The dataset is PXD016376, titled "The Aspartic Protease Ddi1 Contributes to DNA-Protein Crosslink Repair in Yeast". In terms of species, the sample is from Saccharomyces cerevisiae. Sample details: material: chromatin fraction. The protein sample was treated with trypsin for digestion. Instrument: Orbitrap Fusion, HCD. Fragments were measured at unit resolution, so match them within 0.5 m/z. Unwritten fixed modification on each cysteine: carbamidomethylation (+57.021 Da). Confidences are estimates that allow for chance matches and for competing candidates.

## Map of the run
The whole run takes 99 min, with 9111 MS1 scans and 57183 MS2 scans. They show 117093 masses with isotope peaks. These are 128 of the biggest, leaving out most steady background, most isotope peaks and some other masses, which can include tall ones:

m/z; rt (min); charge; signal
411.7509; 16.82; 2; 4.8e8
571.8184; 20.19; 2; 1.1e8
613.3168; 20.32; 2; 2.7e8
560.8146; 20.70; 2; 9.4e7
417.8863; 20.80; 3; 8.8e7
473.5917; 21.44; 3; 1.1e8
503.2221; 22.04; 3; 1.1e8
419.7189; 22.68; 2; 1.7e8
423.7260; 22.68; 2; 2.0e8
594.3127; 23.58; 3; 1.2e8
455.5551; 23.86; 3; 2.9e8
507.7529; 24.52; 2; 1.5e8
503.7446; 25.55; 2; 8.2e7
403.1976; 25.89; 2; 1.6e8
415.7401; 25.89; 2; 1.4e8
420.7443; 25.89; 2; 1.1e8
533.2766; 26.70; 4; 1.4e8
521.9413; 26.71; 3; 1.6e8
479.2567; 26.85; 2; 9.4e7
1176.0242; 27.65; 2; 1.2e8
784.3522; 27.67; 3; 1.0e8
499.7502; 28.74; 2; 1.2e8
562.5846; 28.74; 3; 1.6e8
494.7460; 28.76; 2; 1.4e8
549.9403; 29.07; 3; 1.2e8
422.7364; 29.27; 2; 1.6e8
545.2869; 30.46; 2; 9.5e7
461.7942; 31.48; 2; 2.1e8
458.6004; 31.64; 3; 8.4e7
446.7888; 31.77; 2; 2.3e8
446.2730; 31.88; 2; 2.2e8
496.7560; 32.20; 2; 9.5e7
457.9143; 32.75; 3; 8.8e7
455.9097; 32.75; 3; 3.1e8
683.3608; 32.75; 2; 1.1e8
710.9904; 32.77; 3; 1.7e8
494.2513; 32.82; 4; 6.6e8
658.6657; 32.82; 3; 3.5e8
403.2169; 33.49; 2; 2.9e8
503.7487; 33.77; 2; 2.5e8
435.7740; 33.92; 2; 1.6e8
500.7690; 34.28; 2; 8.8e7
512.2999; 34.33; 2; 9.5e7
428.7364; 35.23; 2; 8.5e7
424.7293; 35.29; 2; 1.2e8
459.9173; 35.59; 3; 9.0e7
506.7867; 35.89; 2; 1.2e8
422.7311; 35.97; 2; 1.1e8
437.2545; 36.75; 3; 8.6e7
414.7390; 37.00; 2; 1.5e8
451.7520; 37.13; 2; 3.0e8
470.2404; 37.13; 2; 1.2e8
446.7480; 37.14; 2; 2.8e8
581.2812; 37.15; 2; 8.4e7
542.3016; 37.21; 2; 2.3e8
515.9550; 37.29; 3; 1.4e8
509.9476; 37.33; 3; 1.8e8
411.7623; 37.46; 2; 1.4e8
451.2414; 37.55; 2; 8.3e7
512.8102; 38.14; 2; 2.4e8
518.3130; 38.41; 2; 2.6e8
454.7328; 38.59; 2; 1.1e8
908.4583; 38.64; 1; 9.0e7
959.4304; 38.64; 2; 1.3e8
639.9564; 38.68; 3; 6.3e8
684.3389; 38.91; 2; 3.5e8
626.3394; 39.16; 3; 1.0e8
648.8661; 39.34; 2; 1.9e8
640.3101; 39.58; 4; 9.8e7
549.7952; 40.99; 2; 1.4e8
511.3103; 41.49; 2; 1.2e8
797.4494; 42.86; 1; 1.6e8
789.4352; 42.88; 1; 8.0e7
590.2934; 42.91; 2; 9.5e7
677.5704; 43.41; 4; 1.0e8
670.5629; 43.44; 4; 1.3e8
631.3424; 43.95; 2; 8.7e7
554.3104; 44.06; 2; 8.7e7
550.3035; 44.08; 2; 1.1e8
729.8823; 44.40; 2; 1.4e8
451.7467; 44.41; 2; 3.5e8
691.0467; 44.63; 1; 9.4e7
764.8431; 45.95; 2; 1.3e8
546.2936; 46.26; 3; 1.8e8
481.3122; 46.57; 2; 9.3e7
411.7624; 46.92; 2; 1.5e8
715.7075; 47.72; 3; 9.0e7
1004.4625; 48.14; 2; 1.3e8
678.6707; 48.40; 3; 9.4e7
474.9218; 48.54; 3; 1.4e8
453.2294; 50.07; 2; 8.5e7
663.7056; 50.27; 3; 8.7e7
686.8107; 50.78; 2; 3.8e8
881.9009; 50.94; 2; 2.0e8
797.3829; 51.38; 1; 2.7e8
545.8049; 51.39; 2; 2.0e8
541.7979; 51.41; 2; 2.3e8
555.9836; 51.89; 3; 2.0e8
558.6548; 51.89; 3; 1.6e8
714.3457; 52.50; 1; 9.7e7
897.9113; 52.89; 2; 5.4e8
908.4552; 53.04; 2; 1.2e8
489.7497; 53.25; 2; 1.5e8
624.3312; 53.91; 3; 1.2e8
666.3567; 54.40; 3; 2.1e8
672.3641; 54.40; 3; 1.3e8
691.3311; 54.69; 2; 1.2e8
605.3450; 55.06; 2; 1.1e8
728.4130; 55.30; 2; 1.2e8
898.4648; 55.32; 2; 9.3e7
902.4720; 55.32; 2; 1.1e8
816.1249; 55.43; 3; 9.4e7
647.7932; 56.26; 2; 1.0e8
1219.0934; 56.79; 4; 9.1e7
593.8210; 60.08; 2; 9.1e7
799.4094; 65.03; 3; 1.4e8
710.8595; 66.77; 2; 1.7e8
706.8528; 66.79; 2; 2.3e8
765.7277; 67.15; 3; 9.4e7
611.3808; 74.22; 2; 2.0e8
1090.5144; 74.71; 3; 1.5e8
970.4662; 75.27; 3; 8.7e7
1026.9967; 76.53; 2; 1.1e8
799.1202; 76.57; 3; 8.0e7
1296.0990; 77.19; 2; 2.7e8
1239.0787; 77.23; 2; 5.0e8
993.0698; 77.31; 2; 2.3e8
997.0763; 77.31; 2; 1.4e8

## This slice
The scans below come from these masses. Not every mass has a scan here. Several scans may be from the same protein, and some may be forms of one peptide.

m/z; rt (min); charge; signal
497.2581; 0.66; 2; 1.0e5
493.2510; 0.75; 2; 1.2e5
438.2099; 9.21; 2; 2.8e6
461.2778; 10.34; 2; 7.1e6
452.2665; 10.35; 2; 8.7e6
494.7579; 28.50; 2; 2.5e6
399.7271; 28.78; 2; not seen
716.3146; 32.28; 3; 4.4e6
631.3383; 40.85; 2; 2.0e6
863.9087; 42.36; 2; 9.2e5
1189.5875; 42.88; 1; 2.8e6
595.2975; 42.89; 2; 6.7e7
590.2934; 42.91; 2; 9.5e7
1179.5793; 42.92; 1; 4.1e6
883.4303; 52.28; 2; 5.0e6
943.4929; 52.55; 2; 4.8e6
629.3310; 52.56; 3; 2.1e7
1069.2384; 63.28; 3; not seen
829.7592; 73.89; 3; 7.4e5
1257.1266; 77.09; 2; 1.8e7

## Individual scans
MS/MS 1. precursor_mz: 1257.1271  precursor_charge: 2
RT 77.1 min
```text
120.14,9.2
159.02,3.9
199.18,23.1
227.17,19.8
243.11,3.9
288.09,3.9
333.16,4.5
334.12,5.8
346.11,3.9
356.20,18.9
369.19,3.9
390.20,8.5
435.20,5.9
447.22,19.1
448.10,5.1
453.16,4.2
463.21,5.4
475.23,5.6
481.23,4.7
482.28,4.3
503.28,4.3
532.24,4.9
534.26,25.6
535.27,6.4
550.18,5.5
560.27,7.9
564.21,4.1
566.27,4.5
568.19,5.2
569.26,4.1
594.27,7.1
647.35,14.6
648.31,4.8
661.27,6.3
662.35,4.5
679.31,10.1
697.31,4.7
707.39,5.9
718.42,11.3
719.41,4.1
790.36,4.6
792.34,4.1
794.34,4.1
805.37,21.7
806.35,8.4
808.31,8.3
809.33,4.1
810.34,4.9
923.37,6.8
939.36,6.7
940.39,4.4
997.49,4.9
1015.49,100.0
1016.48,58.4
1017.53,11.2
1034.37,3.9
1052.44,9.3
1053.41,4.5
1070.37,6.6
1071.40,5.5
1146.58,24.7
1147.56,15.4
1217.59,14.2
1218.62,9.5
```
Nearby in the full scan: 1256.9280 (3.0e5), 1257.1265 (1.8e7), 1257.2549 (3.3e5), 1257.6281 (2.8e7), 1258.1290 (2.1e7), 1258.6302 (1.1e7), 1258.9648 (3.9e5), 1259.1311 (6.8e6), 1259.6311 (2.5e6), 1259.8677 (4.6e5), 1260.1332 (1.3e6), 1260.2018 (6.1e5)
Suggested sequence: LIEFGFTDEMIAMPISALSGGWK
ID confidence: secure
Alternative assignments: n/a
Explained peaks:
  333.16 y2
  390.20 y3
  447.22 y4
  534.26 y5
  647.35 y6
  718.42 y7
  805.37 y8
  1015.49 y10
  1146.58 y11
  1217.59 y12
  227.17 b2
  356.20 b3
  503.28 b4
  560.27 b5
  707.39 b6
  808.31 b7
  923.37 b8
  1052.44 b9
  997.49 y10-H2O
  790.36 b7-H2O
  1034.37 b9-H2O
  199.18 a2
  475.23 a4
  532.24 a5
  679.31 a6
  120.14 imm F
  159.02 imm W
  448.10 y4+i
  535.27 y5+i
  648.31 y6+i
  719.41 y7+i
  806.35 y8+i
  809.33 b7+i
  1016.48 y10+i
  1053.41 b9+i
  1147.56 y11+i
  1218.62 y12+i

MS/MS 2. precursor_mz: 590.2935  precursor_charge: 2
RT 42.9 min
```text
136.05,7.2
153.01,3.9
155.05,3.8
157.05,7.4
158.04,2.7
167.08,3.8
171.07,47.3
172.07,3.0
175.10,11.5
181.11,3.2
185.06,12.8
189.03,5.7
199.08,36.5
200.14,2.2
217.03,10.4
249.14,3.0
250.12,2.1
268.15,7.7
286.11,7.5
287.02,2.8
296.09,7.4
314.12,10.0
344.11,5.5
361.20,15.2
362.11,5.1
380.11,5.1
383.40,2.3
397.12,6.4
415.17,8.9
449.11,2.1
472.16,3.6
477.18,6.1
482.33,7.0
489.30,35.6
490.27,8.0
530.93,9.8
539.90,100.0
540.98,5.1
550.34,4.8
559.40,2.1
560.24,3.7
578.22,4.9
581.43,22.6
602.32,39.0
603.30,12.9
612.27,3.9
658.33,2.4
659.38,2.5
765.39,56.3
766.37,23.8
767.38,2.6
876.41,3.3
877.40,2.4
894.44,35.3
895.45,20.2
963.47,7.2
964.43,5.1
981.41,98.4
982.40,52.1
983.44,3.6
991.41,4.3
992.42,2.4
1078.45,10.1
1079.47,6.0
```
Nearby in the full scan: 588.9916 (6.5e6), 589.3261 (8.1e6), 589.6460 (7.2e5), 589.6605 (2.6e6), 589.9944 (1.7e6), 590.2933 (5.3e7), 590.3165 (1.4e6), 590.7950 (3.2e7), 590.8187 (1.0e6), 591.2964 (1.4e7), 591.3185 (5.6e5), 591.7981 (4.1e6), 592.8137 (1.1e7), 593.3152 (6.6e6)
Suggested sequence: TPSEYIQWR
ID confidence: secure
Alternative assignments: n/a
Explained peaks:
  175.10 y1
  361.20 y2
  489.30 y3
  602.32 y4
  765.39 y5
  894.44 y6
  981.41 y7
  1078.45 y8
  539.90 y8^2
  199.08 b2
  286.11 b3
  415.17 b4
  578.22 b5
  157.05 y1-H2O
  344.11 y2-NH3
  472.16 y3-NH3
  876.41 y6-H2O
  963.47 y7-H2O
  530.93 y8-H2O^2
  181.11 b2-H2O
  268.15 b3-H2O
  397.12 b4-H2O
  560.24 b5-H2O
  171.07 a2
  581.43 precursor-H2O^2
  136.05 imm Y
  362.11 y2+i
  490.27 y3+i
  603.30 y4+i
  766.37 y5+i
  895.45 y6+i
  982.40 y7+i
  1079.47 y8+i

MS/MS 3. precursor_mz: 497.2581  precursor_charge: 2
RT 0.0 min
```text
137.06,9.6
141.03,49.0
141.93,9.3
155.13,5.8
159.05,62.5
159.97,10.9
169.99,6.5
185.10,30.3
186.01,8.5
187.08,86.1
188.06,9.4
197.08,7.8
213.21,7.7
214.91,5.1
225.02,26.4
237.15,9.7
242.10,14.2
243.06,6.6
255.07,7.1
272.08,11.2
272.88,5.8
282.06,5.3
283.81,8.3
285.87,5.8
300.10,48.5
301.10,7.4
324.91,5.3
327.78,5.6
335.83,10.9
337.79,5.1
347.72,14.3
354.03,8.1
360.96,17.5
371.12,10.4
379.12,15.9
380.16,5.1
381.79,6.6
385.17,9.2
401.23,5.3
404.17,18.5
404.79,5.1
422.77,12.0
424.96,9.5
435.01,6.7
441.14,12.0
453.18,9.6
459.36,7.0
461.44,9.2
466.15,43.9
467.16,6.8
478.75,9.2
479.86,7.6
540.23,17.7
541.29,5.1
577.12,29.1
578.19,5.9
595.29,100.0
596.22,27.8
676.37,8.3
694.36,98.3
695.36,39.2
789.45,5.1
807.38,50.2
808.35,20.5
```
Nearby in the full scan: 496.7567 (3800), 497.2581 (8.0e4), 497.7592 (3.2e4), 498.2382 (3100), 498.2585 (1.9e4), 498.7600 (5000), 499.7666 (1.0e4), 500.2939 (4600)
Suggested sequence: GELVESHSK[+8.0142]
ID confidence: secure
Alternative assignments: n/a
Explained peaks:
  155.13 y1
  242.10 y2
  379.12 y3
  466.15 y4
  595.29 y5
  694.36 y6
  347.72 y6^2
  807.38 y7
  404.17 y7^2
  187.08 b2
  300.10 b3
  137.06 y1-H2O
  789.45 y7-H2O
  169.99 b2-NH3
  282.06 b3-H2O
  159.05 a2
  272.08 a3
  380.16 y3+i
  467.16 y4+i
  596.22 y5+i
  695.36 y6+i
  808.35 y7+i

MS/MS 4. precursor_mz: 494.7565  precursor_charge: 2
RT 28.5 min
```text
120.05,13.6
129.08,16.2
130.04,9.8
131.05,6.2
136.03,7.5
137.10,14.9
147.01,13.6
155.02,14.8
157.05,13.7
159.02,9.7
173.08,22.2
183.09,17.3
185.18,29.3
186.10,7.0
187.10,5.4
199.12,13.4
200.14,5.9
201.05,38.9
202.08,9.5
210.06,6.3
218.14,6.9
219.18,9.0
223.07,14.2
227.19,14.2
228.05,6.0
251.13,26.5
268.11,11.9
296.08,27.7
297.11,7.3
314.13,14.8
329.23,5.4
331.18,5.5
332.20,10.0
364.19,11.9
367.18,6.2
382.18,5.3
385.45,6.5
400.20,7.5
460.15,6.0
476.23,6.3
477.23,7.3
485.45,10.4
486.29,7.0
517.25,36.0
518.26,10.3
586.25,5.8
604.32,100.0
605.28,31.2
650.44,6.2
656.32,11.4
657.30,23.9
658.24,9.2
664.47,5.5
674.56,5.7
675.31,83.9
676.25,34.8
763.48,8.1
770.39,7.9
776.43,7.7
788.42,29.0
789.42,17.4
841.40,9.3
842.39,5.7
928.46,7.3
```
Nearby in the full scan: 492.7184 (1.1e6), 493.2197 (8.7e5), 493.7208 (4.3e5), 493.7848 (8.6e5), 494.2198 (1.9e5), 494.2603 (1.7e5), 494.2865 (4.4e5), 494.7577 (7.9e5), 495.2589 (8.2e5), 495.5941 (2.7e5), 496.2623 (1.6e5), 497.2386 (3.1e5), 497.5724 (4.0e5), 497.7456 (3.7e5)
Suggested sequence: EALASGQFR[+10.0083]
ID confidence: secure
Alternative assignments: n/a
Explained peaks:
  185.18 y1
  332.20 y2
  460.15 y3
  517.25 y4
  604.32 y5
  675.31 y6
  788.42 y7
  201.05 b2
  314.13 b3
  657.30 b7
  586.25 y5-H2O
  770.39 y7-H2O
  841.40 y8-H2O
  183.09 b2-H2O
  296.08 b3-H2O
  367.18 b4-H2O
  173.08 a2
  776.43 a8
  120.05 imm F
  518.26 y4+i
  605.28 y5+i
  658.24 b7+i
  676.25 y6+i
  789.42 y7+i

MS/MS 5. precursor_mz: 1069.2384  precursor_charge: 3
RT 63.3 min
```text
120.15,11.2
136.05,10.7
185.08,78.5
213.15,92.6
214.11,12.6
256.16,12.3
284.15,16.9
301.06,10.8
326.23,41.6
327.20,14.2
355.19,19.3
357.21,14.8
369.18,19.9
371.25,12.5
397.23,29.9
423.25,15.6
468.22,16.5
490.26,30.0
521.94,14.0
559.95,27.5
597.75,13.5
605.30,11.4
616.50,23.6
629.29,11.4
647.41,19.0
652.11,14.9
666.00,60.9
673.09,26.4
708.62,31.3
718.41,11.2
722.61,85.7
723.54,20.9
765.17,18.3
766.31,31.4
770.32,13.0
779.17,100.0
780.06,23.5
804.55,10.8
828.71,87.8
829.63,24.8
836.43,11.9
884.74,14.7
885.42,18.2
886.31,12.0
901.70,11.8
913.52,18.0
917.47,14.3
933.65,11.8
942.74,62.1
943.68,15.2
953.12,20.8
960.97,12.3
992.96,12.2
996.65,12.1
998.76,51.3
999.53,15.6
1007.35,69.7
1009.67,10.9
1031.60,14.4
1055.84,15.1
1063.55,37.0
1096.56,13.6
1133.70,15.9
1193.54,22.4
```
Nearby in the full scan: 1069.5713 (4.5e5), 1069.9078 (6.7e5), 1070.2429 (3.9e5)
Suggested sequence: LVLAAGTWQRPHLIVLDEPTNYLDRDSL
ID confidence: secure
Alternative assignments: n/a
Explained peaks:
  490.26 y4
  605.30 y5
  718.41 y6
  1193.54 y10
  1133.70 y19^2
  960.97 y25^3
  213.15 b2
  326.23 b3
  397.23 b4
  468.22 b5
  666.00 b12^2
  722.61 b13^2
  779.17 b14^2
  828.71 b15^2
  942.74 b17^2
  933.65 b17-H2O^2
  185.08 a2
  1007.35 b18^2 or y17^2
  1055.84 b19^2 or y18^2
  1096.56 b10 or y9
  1063.55 precursor-H2O^3
  136.05 imm Y

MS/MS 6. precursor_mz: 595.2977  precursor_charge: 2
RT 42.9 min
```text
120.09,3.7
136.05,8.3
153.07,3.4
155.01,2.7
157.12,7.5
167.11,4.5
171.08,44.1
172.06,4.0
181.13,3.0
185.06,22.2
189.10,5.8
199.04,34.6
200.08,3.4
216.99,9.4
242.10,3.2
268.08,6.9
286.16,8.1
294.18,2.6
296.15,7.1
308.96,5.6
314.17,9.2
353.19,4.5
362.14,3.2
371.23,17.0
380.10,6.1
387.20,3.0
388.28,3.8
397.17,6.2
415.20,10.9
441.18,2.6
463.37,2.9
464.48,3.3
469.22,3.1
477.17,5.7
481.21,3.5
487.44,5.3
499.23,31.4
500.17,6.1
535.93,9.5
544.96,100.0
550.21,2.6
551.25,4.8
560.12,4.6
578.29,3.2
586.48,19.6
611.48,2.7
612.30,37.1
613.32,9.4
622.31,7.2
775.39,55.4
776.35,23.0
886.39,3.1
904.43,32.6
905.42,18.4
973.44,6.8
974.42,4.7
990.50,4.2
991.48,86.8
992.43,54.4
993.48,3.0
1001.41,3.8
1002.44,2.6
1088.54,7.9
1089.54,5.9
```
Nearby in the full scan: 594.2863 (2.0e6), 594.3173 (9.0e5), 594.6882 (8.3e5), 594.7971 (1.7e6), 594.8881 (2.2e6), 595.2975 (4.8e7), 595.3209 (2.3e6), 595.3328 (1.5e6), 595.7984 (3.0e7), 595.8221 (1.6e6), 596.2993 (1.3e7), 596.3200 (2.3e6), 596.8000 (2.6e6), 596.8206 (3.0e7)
Against scan 2, the neutral mass is about 10.01 Da heavier. The peaks in common include scan 2's b2, b3, b4 and b5. Shifted by that mass: scan 2's y1 to 185.06, y2 to 371.23, y3 to 499.23, y4 to 612.30, y5 to 775.39.
Suggested sequence: TPSEYIQWR[+10.0083]
ID confidence: secure
Alternative assignments: n/a
Explained peaks:
  185.06 y1
  371.23 y2
  499.23 y3
  612.30 y4
  775.39 y5
  388.28 y5^2
  904.43 y6
  991.48 y7
  1088.54 y8
  544.96 y8^2
  199.04 b2
  286.16 b3
  415.20 b4
  578.29 b5
  167.11 y1-H2O
  353.19 y2-H2O
  481.21 y3-H2O
  886.39 y6-H2O
  973.44 y7-H2O
  535.93 y8-H2O^2
  181.13 b2-H2O
  268.08 b3-H2O
  397.17 b4-H2O
  171.08 a2
  387.20 a4
  550.21 a5
  586.48 precursor-H2O^2
  136.05 imm Y
  500.17 y3+i
  613.32 y4+i
  776.35 y5+i
  905.42 y6+i
  992.43 y7+i
  1089.54 y8+i

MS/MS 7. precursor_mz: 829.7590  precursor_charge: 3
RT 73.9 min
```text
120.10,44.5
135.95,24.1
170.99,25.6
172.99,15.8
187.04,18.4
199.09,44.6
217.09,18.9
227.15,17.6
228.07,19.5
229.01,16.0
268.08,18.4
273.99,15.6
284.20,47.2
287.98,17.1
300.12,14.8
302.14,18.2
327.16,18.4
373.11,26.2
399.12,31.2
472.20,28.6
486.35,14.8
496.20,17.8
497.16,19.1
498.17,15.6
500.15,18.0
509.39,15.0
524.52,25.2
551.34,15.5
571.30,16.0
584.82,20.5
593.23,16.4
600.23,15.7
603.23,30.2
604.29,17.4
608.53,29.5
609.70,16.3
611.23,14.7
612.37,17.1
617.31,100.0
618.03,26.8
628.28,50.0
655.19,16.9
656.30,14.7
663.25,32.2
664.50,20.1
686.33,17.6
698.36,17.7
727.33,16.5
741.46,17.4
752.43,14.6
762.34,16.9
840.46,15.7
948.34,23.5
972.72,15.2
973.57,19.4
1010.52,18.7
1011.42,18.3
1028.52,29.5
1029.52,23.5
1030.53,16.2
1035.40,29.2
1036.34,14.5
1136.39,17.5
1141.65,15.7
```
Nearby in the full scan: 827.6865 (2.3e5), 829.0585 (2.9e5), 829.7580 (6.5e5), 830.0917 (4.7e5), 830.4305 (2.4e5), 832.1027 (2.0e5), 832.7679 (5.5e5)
Suggested sequence: STLINVLTGELLPTSGEVYTHEN
ID confidence: secure
Alternative assignments: n/a
Explained peaks:
  399.12 y3
  500.15 y4
  663.25 y5
  762.34 y6
  948.34 y8
  1035.40 y9
  1136.39 y10
  617.31 y11^2
  302.14 b3
  628.28 b6
  741.46 b7
  1028.52 b10
  1141.65 b11
  571.30 b11^2
  170.99 b2-H2O
  284.20 b3-H2O
  1010.52 b10-H2O
  135.95 imm Y
  1029.52 b10+i
  1036.34 y9+i

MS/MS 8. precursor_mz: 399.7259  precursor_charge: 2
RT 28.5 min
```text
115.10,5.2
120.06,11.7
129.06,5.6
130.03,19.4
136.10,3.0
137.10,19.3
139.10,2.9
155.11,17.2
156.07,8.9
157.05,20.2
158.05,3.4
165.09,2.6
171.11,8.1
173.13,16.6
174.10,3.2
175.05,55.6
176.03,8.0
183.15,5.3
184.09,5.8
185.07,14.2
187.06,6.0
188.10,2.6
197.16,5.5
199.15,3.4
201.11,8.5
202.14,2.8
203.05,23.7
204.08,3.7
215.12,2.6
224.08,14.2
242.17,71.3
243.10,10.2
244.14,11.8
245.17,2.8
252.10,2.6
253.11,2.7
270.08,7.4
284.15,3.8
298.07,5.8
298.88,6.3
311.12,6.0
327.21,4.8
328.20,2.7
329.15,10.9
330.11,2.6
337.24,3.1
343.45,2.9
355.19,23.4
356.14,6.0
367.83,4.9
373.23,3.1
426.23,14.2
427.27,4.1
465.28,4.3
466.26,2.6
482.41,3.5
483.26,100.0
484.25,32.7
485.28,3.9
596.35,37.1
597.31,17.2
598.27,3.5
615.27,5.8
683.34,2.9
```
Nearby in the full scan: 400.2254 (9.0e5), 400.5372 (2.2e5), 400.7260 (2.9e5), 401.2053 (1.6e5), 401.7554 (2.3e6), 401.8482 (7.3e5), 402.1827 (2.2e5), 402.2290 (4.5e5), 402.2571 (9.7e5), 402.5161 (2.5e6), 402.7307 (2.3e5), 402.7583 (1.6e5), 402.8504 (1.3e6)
Suggested sequence: DSLGALSK[+8.0142]
ID confidence: secure
Alternative assignments: n/a
Explained peaks:
  155.11 y1
  242.17 y2
  355.19 y3
  426.23 y4
  483.26 y5
  596.35 y6
  683.34 y7
  203.05 b2
  373.23 b4
  137.10 y1-H2O
  224.08 y2-H2O
  337.24 y3-H2O
  465.28 y5-H2O
  185.07 b2-H2O
  298.07 b3-H2O
  175.05 a2
  356.14 y3+i
  427.27 y4+i
  484.25 y5+i
  597.31 y6+i

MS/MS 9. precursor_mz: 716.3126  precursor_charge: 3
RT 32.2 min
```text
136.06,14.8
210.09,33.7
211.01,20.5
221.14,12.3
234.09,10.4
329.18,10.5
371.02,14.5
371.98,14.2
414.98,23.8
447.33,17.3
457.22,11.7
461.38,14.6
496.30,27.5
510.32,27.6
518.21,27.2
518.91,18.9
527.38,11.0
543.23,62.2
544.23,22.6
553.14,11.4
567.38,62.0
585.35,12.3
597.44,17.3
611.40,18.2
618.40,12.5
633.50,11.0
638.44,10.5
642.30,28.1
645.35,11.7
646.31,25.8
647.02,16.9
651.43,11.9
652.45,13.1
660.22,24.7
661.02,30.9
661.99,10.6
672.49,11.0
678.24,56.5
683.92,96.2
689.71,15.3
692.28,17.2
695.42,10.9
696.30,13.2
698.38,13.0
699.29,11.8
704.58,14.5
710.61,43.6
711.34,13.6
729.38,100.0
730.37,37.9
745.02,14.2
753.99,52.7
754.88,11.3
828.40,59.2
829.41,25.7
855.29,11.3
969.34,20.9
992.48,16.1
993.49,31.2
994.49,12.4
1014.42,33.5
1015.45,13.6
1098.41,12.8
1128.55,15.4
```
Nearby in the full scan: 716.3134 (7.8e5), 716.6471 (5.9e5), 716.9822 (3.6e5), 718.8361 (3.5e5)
Suggested sequence: DGRMT[+79.9663]PSGHNWVSGQGAGPR
ID confidence: uncertain
Alternative assignments: DGRMTPS[+79.9663]GHNWVSGQGAGPR (outside chance)
These differ only in where the modification sits.
Explained peaks for the leading candidate:
  457.22 y5
  585.35 y6
  642.30 y7
  729.38 y8
  828.40 y9
  414.98 y9^2
  1014.42 y10
  1128.55 y11
  633.50 y12^2
  753.99 y15^2
  678.24 y19^3
  510.32 b9^2
  567.38 b10^2
  660.22 b11^2
  711.34 y8-H2O
  543.23 b5-H3PO4
  461.38 b9-H3PO4^2
  518.21 b10-H3PO4^2
  611.40 b11-H3PO4^2
  651.43 b11-H2O^2
  704.58 b13-H3PO4^2
  329.18 y3 or b3
  683.92 precursor-H3PO4^3
  710.61 precursor-H2O^3
  544.23 b5-H3PO4+i
  730.37 y8+i
  829.41 y9+i
  1015.45 y10+i

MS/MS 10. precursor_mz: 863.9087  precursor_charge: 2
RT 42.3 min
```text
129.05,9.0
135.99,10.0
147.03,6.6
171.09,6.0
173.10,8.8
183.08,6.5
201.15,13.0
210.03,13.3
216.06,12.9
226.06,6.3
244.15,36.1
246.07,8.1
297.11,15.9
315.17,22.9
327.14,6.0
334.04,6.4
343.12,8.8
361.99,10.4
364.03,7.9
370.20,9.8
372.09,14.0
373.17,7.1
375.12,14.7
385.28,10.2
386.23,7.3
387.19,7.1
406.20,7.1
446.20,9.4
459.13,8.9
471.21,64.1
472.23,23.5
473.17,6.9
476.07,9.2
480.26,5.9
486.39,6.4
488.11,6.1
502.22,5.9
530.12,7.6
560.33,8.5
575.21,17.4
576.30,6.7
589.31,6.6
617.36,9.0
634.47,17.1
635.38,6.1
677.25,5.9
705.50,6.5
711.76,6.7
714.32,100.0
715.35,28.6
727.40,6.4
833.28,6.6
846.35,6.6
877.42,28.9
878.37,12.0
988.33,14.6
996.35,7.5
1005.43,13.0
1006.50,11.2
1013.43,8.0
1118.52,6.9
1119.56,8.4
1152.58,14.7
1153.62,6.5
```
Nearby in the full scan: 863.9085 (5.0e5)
Suggested sequence: VTNMEFQYPGTSKPQ
ID confidence: secure
Alternative assignments: n/a
Explained peaks:
  147.03 y1
  244.15 y2
  372.09 y3
  459.13 y4
  560.33 y5
  617.36 y6
  714.32 y7
  877.42 y8
  1005.43 y9
  1152.58 y10
  201.15 b2
  315.17 b3
  446.20 b4
  575.21 b5
  1013.43 b8
  129.05 y1-H2O
  226.06 y2-H2O
  183.08 b2-H2O
  297.11 b3-H2O
  833.28 b7-NH3
  996.35 b8-NH3
  173.10 a2
  135.99 imm Y
  576.30 b5+i
  715.35 y7+i
  878.37 y8+i
  1153.62 y10+i

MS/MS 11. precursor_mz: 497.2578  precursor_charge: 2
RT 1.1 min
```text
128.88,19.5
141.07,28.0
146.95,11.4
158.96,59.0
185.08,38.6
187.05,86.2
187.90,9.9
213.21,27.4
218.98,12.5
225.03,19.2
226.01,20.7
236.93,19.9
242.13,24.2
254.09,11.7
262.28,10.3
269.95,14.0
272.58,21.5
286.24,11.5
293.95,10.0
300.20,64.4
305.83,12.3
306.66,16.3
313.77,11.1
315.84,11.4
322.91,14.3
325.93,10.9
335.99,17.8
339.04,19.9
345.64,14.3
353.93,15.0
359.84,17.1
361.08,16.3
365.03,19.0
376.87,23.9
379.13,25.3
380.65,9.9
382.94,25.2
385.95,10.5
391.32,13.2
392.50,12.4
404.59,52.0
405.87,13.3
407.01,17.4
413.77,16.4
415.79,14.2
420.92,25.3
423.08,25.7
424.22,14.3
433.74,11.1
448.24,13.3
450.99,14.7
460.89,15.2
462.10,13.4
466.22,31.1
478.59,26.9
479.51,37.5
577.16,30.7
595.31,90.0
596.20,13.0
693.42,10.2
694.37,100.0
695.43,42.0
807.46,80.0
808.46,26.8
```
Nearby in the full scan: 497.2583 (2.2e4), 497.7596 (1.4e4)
Same precursor as scan 3. The peaks in common include scan 3's b3, y2, y3, y4, y5, y6, y7 and y7^2.
Suggested sequence: GELVESHSK[+8.0142]
ID confidence: secure
Alternative assignments: n/a
Explained peaks:
  242.13 y2
  379.13 y3
  466.22 y4
  595.31 y5
  694.37 y6
  807.46 y7
  404.59 y7^2
  187.05 b2
  300.20 b3
  448.24 y4-H2O
  158.96 a2
  596.20 y5+i
  695.43 y6+i
  808.46 y7+i

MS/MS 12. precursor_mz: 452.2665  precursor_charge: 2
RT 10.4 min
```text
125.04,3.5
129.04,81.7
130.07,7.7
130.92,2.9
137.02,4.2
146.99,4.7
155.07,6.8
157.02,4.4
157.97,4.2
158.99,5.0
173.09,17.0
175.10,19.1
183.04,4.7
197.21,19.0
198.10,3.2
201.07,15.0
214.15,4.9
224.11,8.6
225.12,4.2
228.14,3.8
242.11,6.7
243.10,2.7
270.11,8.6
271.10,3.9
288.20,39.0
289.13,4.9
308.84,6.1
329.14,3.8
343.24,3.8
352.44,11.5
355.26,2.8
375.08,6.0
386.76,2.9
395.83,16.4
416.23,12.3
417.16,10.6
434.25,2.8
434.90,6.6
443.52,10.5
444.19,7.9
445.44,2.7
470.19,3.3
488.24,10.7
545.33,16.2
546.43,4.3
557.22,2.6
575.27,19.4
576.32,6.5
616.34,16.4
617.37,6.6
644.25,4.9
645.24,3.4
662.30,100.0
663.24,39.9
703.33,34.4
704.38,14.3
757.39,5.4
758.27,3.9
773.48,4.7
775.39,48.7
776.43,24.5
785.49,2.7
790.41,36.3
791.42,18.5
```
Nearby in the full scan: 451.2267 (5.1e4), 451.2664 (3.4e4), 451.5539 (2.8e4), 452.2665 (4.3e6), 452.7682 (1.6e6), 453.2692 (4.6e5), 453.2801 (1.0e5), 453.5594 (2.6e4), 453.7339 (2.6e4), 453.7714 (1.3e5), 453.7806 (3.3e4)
Suggested sequence: KLSSAELR
ID confidence: secure
Alternative assignments: n/a
Explained peaks:
  175.10 y1
  288.20 y2
  417.16 y3
  488.24 y4
  575.27 y5
  662.30 y6
  775.39 y7
  242.11 b2
  329.14 b3
  416.23 b4
  616.34 b6
  270.11 y2-H2O
  557.22 y5-H2O
  644.25 y6-H2O
  757.39 y7-H2O
  224.11 b2-H2O
  214.15 a2
  443.52 precursor-H2O^2
  576.32 y5+i
  617.37 b6+i
  663.24 y6+i
  776.43 y7+i

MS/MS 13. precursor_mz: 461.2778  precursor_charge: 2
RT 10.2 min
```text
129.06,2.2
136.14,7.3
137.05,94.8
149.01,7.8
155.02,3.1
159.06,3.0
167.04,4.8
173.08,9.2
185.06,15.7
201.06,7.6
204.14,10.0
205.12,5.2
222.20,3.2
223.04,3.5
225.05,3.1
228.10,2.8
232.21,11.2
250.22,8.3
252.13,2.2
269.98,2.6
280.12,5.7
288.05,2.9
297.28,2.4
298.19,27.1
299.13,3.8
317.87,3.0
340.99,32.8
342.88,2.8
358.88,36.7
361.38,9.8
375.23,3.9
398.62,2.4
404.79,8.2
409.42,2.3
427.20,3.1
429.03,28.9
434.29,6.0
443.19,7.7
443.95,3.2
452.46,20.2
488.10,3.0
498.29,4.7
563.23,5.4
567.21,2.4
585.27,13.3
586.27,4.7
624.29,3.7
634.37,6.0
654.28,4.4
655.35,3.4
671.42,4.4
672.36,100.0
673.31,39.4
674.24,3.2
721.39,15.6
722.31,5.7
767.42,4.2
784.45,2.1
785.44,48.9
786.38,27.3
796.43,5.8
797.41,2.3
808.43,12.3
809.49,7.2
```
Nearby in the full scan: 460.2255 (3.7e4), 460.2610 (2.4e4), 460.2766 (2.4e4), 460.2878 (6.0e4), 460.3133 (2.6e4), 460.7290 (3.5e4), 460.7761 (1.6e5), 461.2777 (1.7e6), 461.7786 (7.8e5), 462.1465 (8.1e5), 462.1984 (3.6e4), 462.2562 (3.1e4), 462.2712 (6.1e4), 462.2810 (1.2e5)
Suggested sequence: K[+8.0142]LSSAELR[+10.0083]
ID confidence: secure
Alternative assignments: n/a
Explained peaks:
  185.06 y1
  298.19 y2
  427.20 y3
  498.29 y4
  585.27 y5
  672.36 y6
  785.44 y7
  250.22 b2
  624.29 b6
  567.21 y5-H2O
  654.28 y6-H2O
  767.42 y7-H2O
  232.21 b2-H2O
  222.20 a2
  452.46 precursor-H2O^2
  586.27 y5+i
  673.31 y6+i
  786.38 y7+i

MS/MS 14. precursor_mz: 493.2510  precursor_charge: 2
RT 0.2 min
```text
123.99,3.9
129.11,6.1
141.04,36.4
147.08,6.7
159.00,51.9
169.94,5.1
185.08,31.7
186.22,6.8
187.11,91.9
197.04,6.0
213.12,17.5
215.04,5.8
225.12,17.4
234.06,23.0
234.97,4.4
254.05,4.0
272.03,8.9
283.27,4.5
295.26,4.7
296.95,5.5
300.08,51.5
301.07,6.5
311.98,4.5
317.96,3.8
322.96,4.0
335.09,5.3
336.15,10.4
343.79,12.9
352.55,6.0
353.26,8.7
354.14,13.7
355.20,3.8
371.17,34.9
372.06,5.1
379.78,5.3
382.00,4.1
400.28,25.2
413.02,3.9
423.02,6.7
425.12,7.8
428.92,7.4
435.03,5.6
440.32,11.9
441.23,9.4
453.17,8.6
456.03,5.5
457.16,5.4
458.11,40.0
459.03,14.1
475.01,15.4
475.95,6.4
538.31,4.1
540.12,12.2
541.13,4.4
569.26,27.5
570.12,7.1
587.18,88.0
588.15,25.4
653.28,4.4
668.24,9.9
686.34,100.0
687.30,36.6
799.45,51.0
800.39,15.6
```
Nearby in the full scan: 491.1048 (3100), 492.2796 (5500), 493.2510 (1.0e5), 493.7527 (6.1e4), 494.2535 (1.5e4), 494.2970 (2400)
Relative to scan 11, this peptide measures about 8.01 Da lighter. The peaks in common include scan 11's b2 and b3. Moved by the same mass: scan 11's y2 to 234.06, y3 to 371.17, y4 to 458.11, y5 to 587.18, y6 to 686.34.
Suggested sequence: GELVESHSK
ID confidence: secure
Alternative assignments: n/a
Explained peaks:
  147.08 y1
  234.06 y2
  371.17 y3
  458.11 y4
  587.18 y5
  686.34 y6
  343.79 y6^2
  799.45 y7
  400.28 y7^2
  187.11 b2
  300.08 b3
  129.11 y1-H2O
  354.14 y3-NH3
  569.26 y5-H2O
  668.24 y6-H2O
  159.00 a2
  272.03 a3
  355.20 y3-NH3+i
  372.06 y3+i
  459.03 y4+i
  588.15 y5+i
  687.30 y6+i
  800.39 y7+i

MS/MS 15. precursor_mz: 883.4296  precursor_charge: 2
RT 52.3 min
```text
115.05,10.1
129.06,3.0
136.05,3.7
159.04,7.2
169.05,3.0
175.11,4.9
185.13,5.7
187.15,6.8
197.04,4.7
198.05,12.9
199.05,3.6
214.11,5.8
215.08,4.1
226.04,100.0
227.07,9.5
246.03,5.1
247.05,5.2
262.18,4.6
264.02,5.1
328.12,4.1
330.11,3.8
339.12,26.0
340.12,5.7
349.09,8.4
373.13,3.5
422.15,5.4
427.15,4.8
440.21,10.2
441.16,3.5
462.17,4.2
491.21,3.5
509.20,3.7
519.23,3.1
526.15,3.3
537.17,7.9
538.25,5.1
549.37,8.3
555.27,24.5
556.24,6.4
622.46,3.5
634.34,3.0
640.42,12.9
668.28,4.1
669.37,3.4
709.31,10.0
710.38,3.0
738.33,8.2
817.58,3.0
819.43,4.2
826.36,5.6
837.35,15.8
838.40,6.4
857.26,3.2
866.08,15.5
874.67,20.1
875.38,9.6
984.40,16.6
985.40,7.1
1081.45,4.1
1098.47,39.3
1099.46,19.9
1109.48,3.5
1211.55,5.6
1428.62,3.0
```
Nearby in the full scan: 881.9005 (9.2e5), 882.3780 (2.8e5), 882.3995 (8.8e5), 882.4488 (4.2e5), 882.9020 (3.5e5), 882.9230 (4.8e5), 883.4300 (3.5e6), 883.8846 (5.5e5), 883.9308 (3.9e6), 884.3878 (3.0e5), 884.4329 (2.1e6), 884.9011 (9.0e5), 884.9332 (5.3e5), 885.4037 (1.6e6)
Suggested sequence: PQITDINFQCSLSSR
ID confidence: secure
Alternative assignments: n/a
Explained peaks:
  175.11 y1
  262.18 y2
  349.09 y3
  462.17 y4
  549.37 y5
  709.31 y6
  837.35 y7
  984.40 y8
  1098.47 y9
  1211.55 y10
  226.04 b2
  339.12 b3
  440.21 b4
  555.27 b5
  668.28 b6
  819.43 y7-H2O
  1081.45 y9-NH3
  422.15 b4-H2O
  537.17 b5-H2O
  198.05 a2
  640.42 a6
  874.67 precursor-H2O^2
  875.38 precursor-NH3^2
  441.16 b4+i
  556.24 b5+i
  710.38 y6+i
  838.40 y7+i
  985.40 y8+i
  1099.46 y9+i

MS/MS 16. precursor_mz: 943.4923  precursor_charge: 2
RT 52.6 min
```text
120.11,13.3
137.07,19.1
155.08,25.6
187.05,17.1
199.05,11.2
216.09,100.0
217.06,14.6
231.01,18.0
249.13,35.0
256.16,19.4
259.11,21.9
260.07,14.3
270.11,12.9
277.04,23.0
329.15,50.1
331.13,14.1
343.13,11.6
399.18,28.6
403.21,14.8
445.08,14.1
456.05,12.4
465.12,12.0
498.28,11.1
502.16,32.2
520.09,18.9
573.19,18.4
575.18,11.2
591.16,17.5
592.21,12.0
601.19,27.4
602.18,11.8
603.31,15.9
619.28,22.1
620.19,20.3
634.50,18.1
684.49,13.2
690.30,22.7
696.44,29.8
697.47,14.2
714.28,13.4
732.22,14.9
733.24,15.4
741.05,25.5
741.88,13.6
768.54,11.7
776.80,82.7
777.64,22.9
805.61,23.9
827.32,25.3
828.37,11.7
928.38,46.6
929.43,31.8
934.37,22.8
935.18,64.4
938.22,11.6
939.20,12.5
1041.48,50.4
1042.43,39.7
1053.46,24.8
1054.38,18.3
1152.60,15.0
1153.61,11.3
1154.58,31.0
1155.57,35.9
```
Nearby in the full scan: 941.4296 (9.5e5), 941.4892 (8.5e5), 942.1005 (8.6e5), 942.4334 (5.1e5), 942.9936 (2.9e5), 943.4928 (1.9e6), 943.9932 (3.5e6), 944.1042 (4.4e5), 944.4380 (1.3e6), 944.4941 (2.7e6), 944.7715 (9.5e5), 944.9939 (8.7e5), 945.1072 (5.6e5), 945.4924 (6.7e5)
Suggested sequence: EFEGGVIIITHSAEFTK[+8.0142]
ID confidence: secure
Alternative assignments: n/a
Explained peaks:
  155.08 y1
  256.16 y2
  403.21 y3
  603.31 y5
  690.30 y6
  827.32 y7
  928.38 y8
  1041.48 y9
  1154.58 y10
  634.50 y11^2
  741.05 y14^2
  805.61 y15^2
  277.04 b2
  520.09 b5
  619.28 b6
  732.22 b7
  137.07 y1-H2O
  259.11 b2-H2O
  445.08 b4-H2O
  502.16 b5-H2O
  601.19 b6-H2O
  714.28 b7-H2O
  249.13 a2
  591.16 a6
  934.37 precursor-H2O^2
  120.11 imm F
  602.18 b6-H2O+i
  828.37 y7+i
  929.43 y8+i
  1042.43 y9+i

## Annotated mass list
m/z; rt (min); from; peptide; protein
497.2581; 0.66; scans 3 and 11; GELVESHSK[+8.0142]; YEF3
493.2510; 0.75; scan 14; GELVESHSK; YEF3
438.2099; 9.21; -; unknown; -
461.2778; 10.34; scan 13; K[+8.0142]LSSAELR[+10.0083]; YEF3 (or a close relative)
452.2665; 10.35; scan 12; KLSSAELR; YEF3 (or a close relative)
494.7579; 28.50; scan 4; EALASGQFR[+10.0083]; YEF3 (or a close relative)
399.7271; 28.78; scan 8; DSLGALSK[+8.0142]; YEF3 (or a close relative)
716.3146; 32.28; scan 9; DGRMT[+79.9663]PSGHNWVSGQGAGPR (site uncertain); YEF3
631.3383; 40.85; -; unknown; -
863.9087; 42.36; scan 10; VTNMEFQYPGTSKPQ; YEF3
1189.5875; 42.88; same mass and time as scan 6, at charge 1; TPSEYIQWR[+10.0083]; YEF3 (or a close relative)
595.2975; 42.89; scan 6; TPSEYIQWR[+10.0083]; YEF3 (or a close relative)
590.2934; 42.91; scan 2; TPSEYIQWR; YEF3 (or a close relative)
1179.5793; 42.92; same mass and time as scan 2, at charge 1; TPSEYIQWR; YEF3 (or a close relative)
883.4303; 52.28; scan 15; PQITDINFQCSLSSR; YEF3
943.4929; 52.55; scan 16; EFEGGVIIITHSAEFTK[+8.0142]; YEF3
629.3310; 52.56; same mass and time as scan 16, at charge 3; EFEGGVIIITHSAEFTK[+8.0142]; YEF3
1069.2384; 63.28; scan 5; LVLAAGTWQRPHLIVLDEPTNYLDRDSL; YEF3
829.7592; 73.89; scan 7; STLINVLTGELLPTSGEVYTHEN; YEF3 (or a close relative)
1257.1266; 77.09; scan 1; LIEFGFTDEMIAMPISALSGGWK; YEF3

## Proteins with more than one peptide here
- Scans 1, 2, 3, 4, 5, 6, 7, 8, 9, 10, 11, 12, 13, 14, 15 and 16: 12 peptides of Elongation factor 3A (YEF3, P16521). These scans cover residues 527-549, 669-696, 708-730, 751-759, 843-851, 860-868, 905-937, 941-957, 968-987 and 1013-1020 of its 1044 residues. 5 of the peptides could also come from a close relative.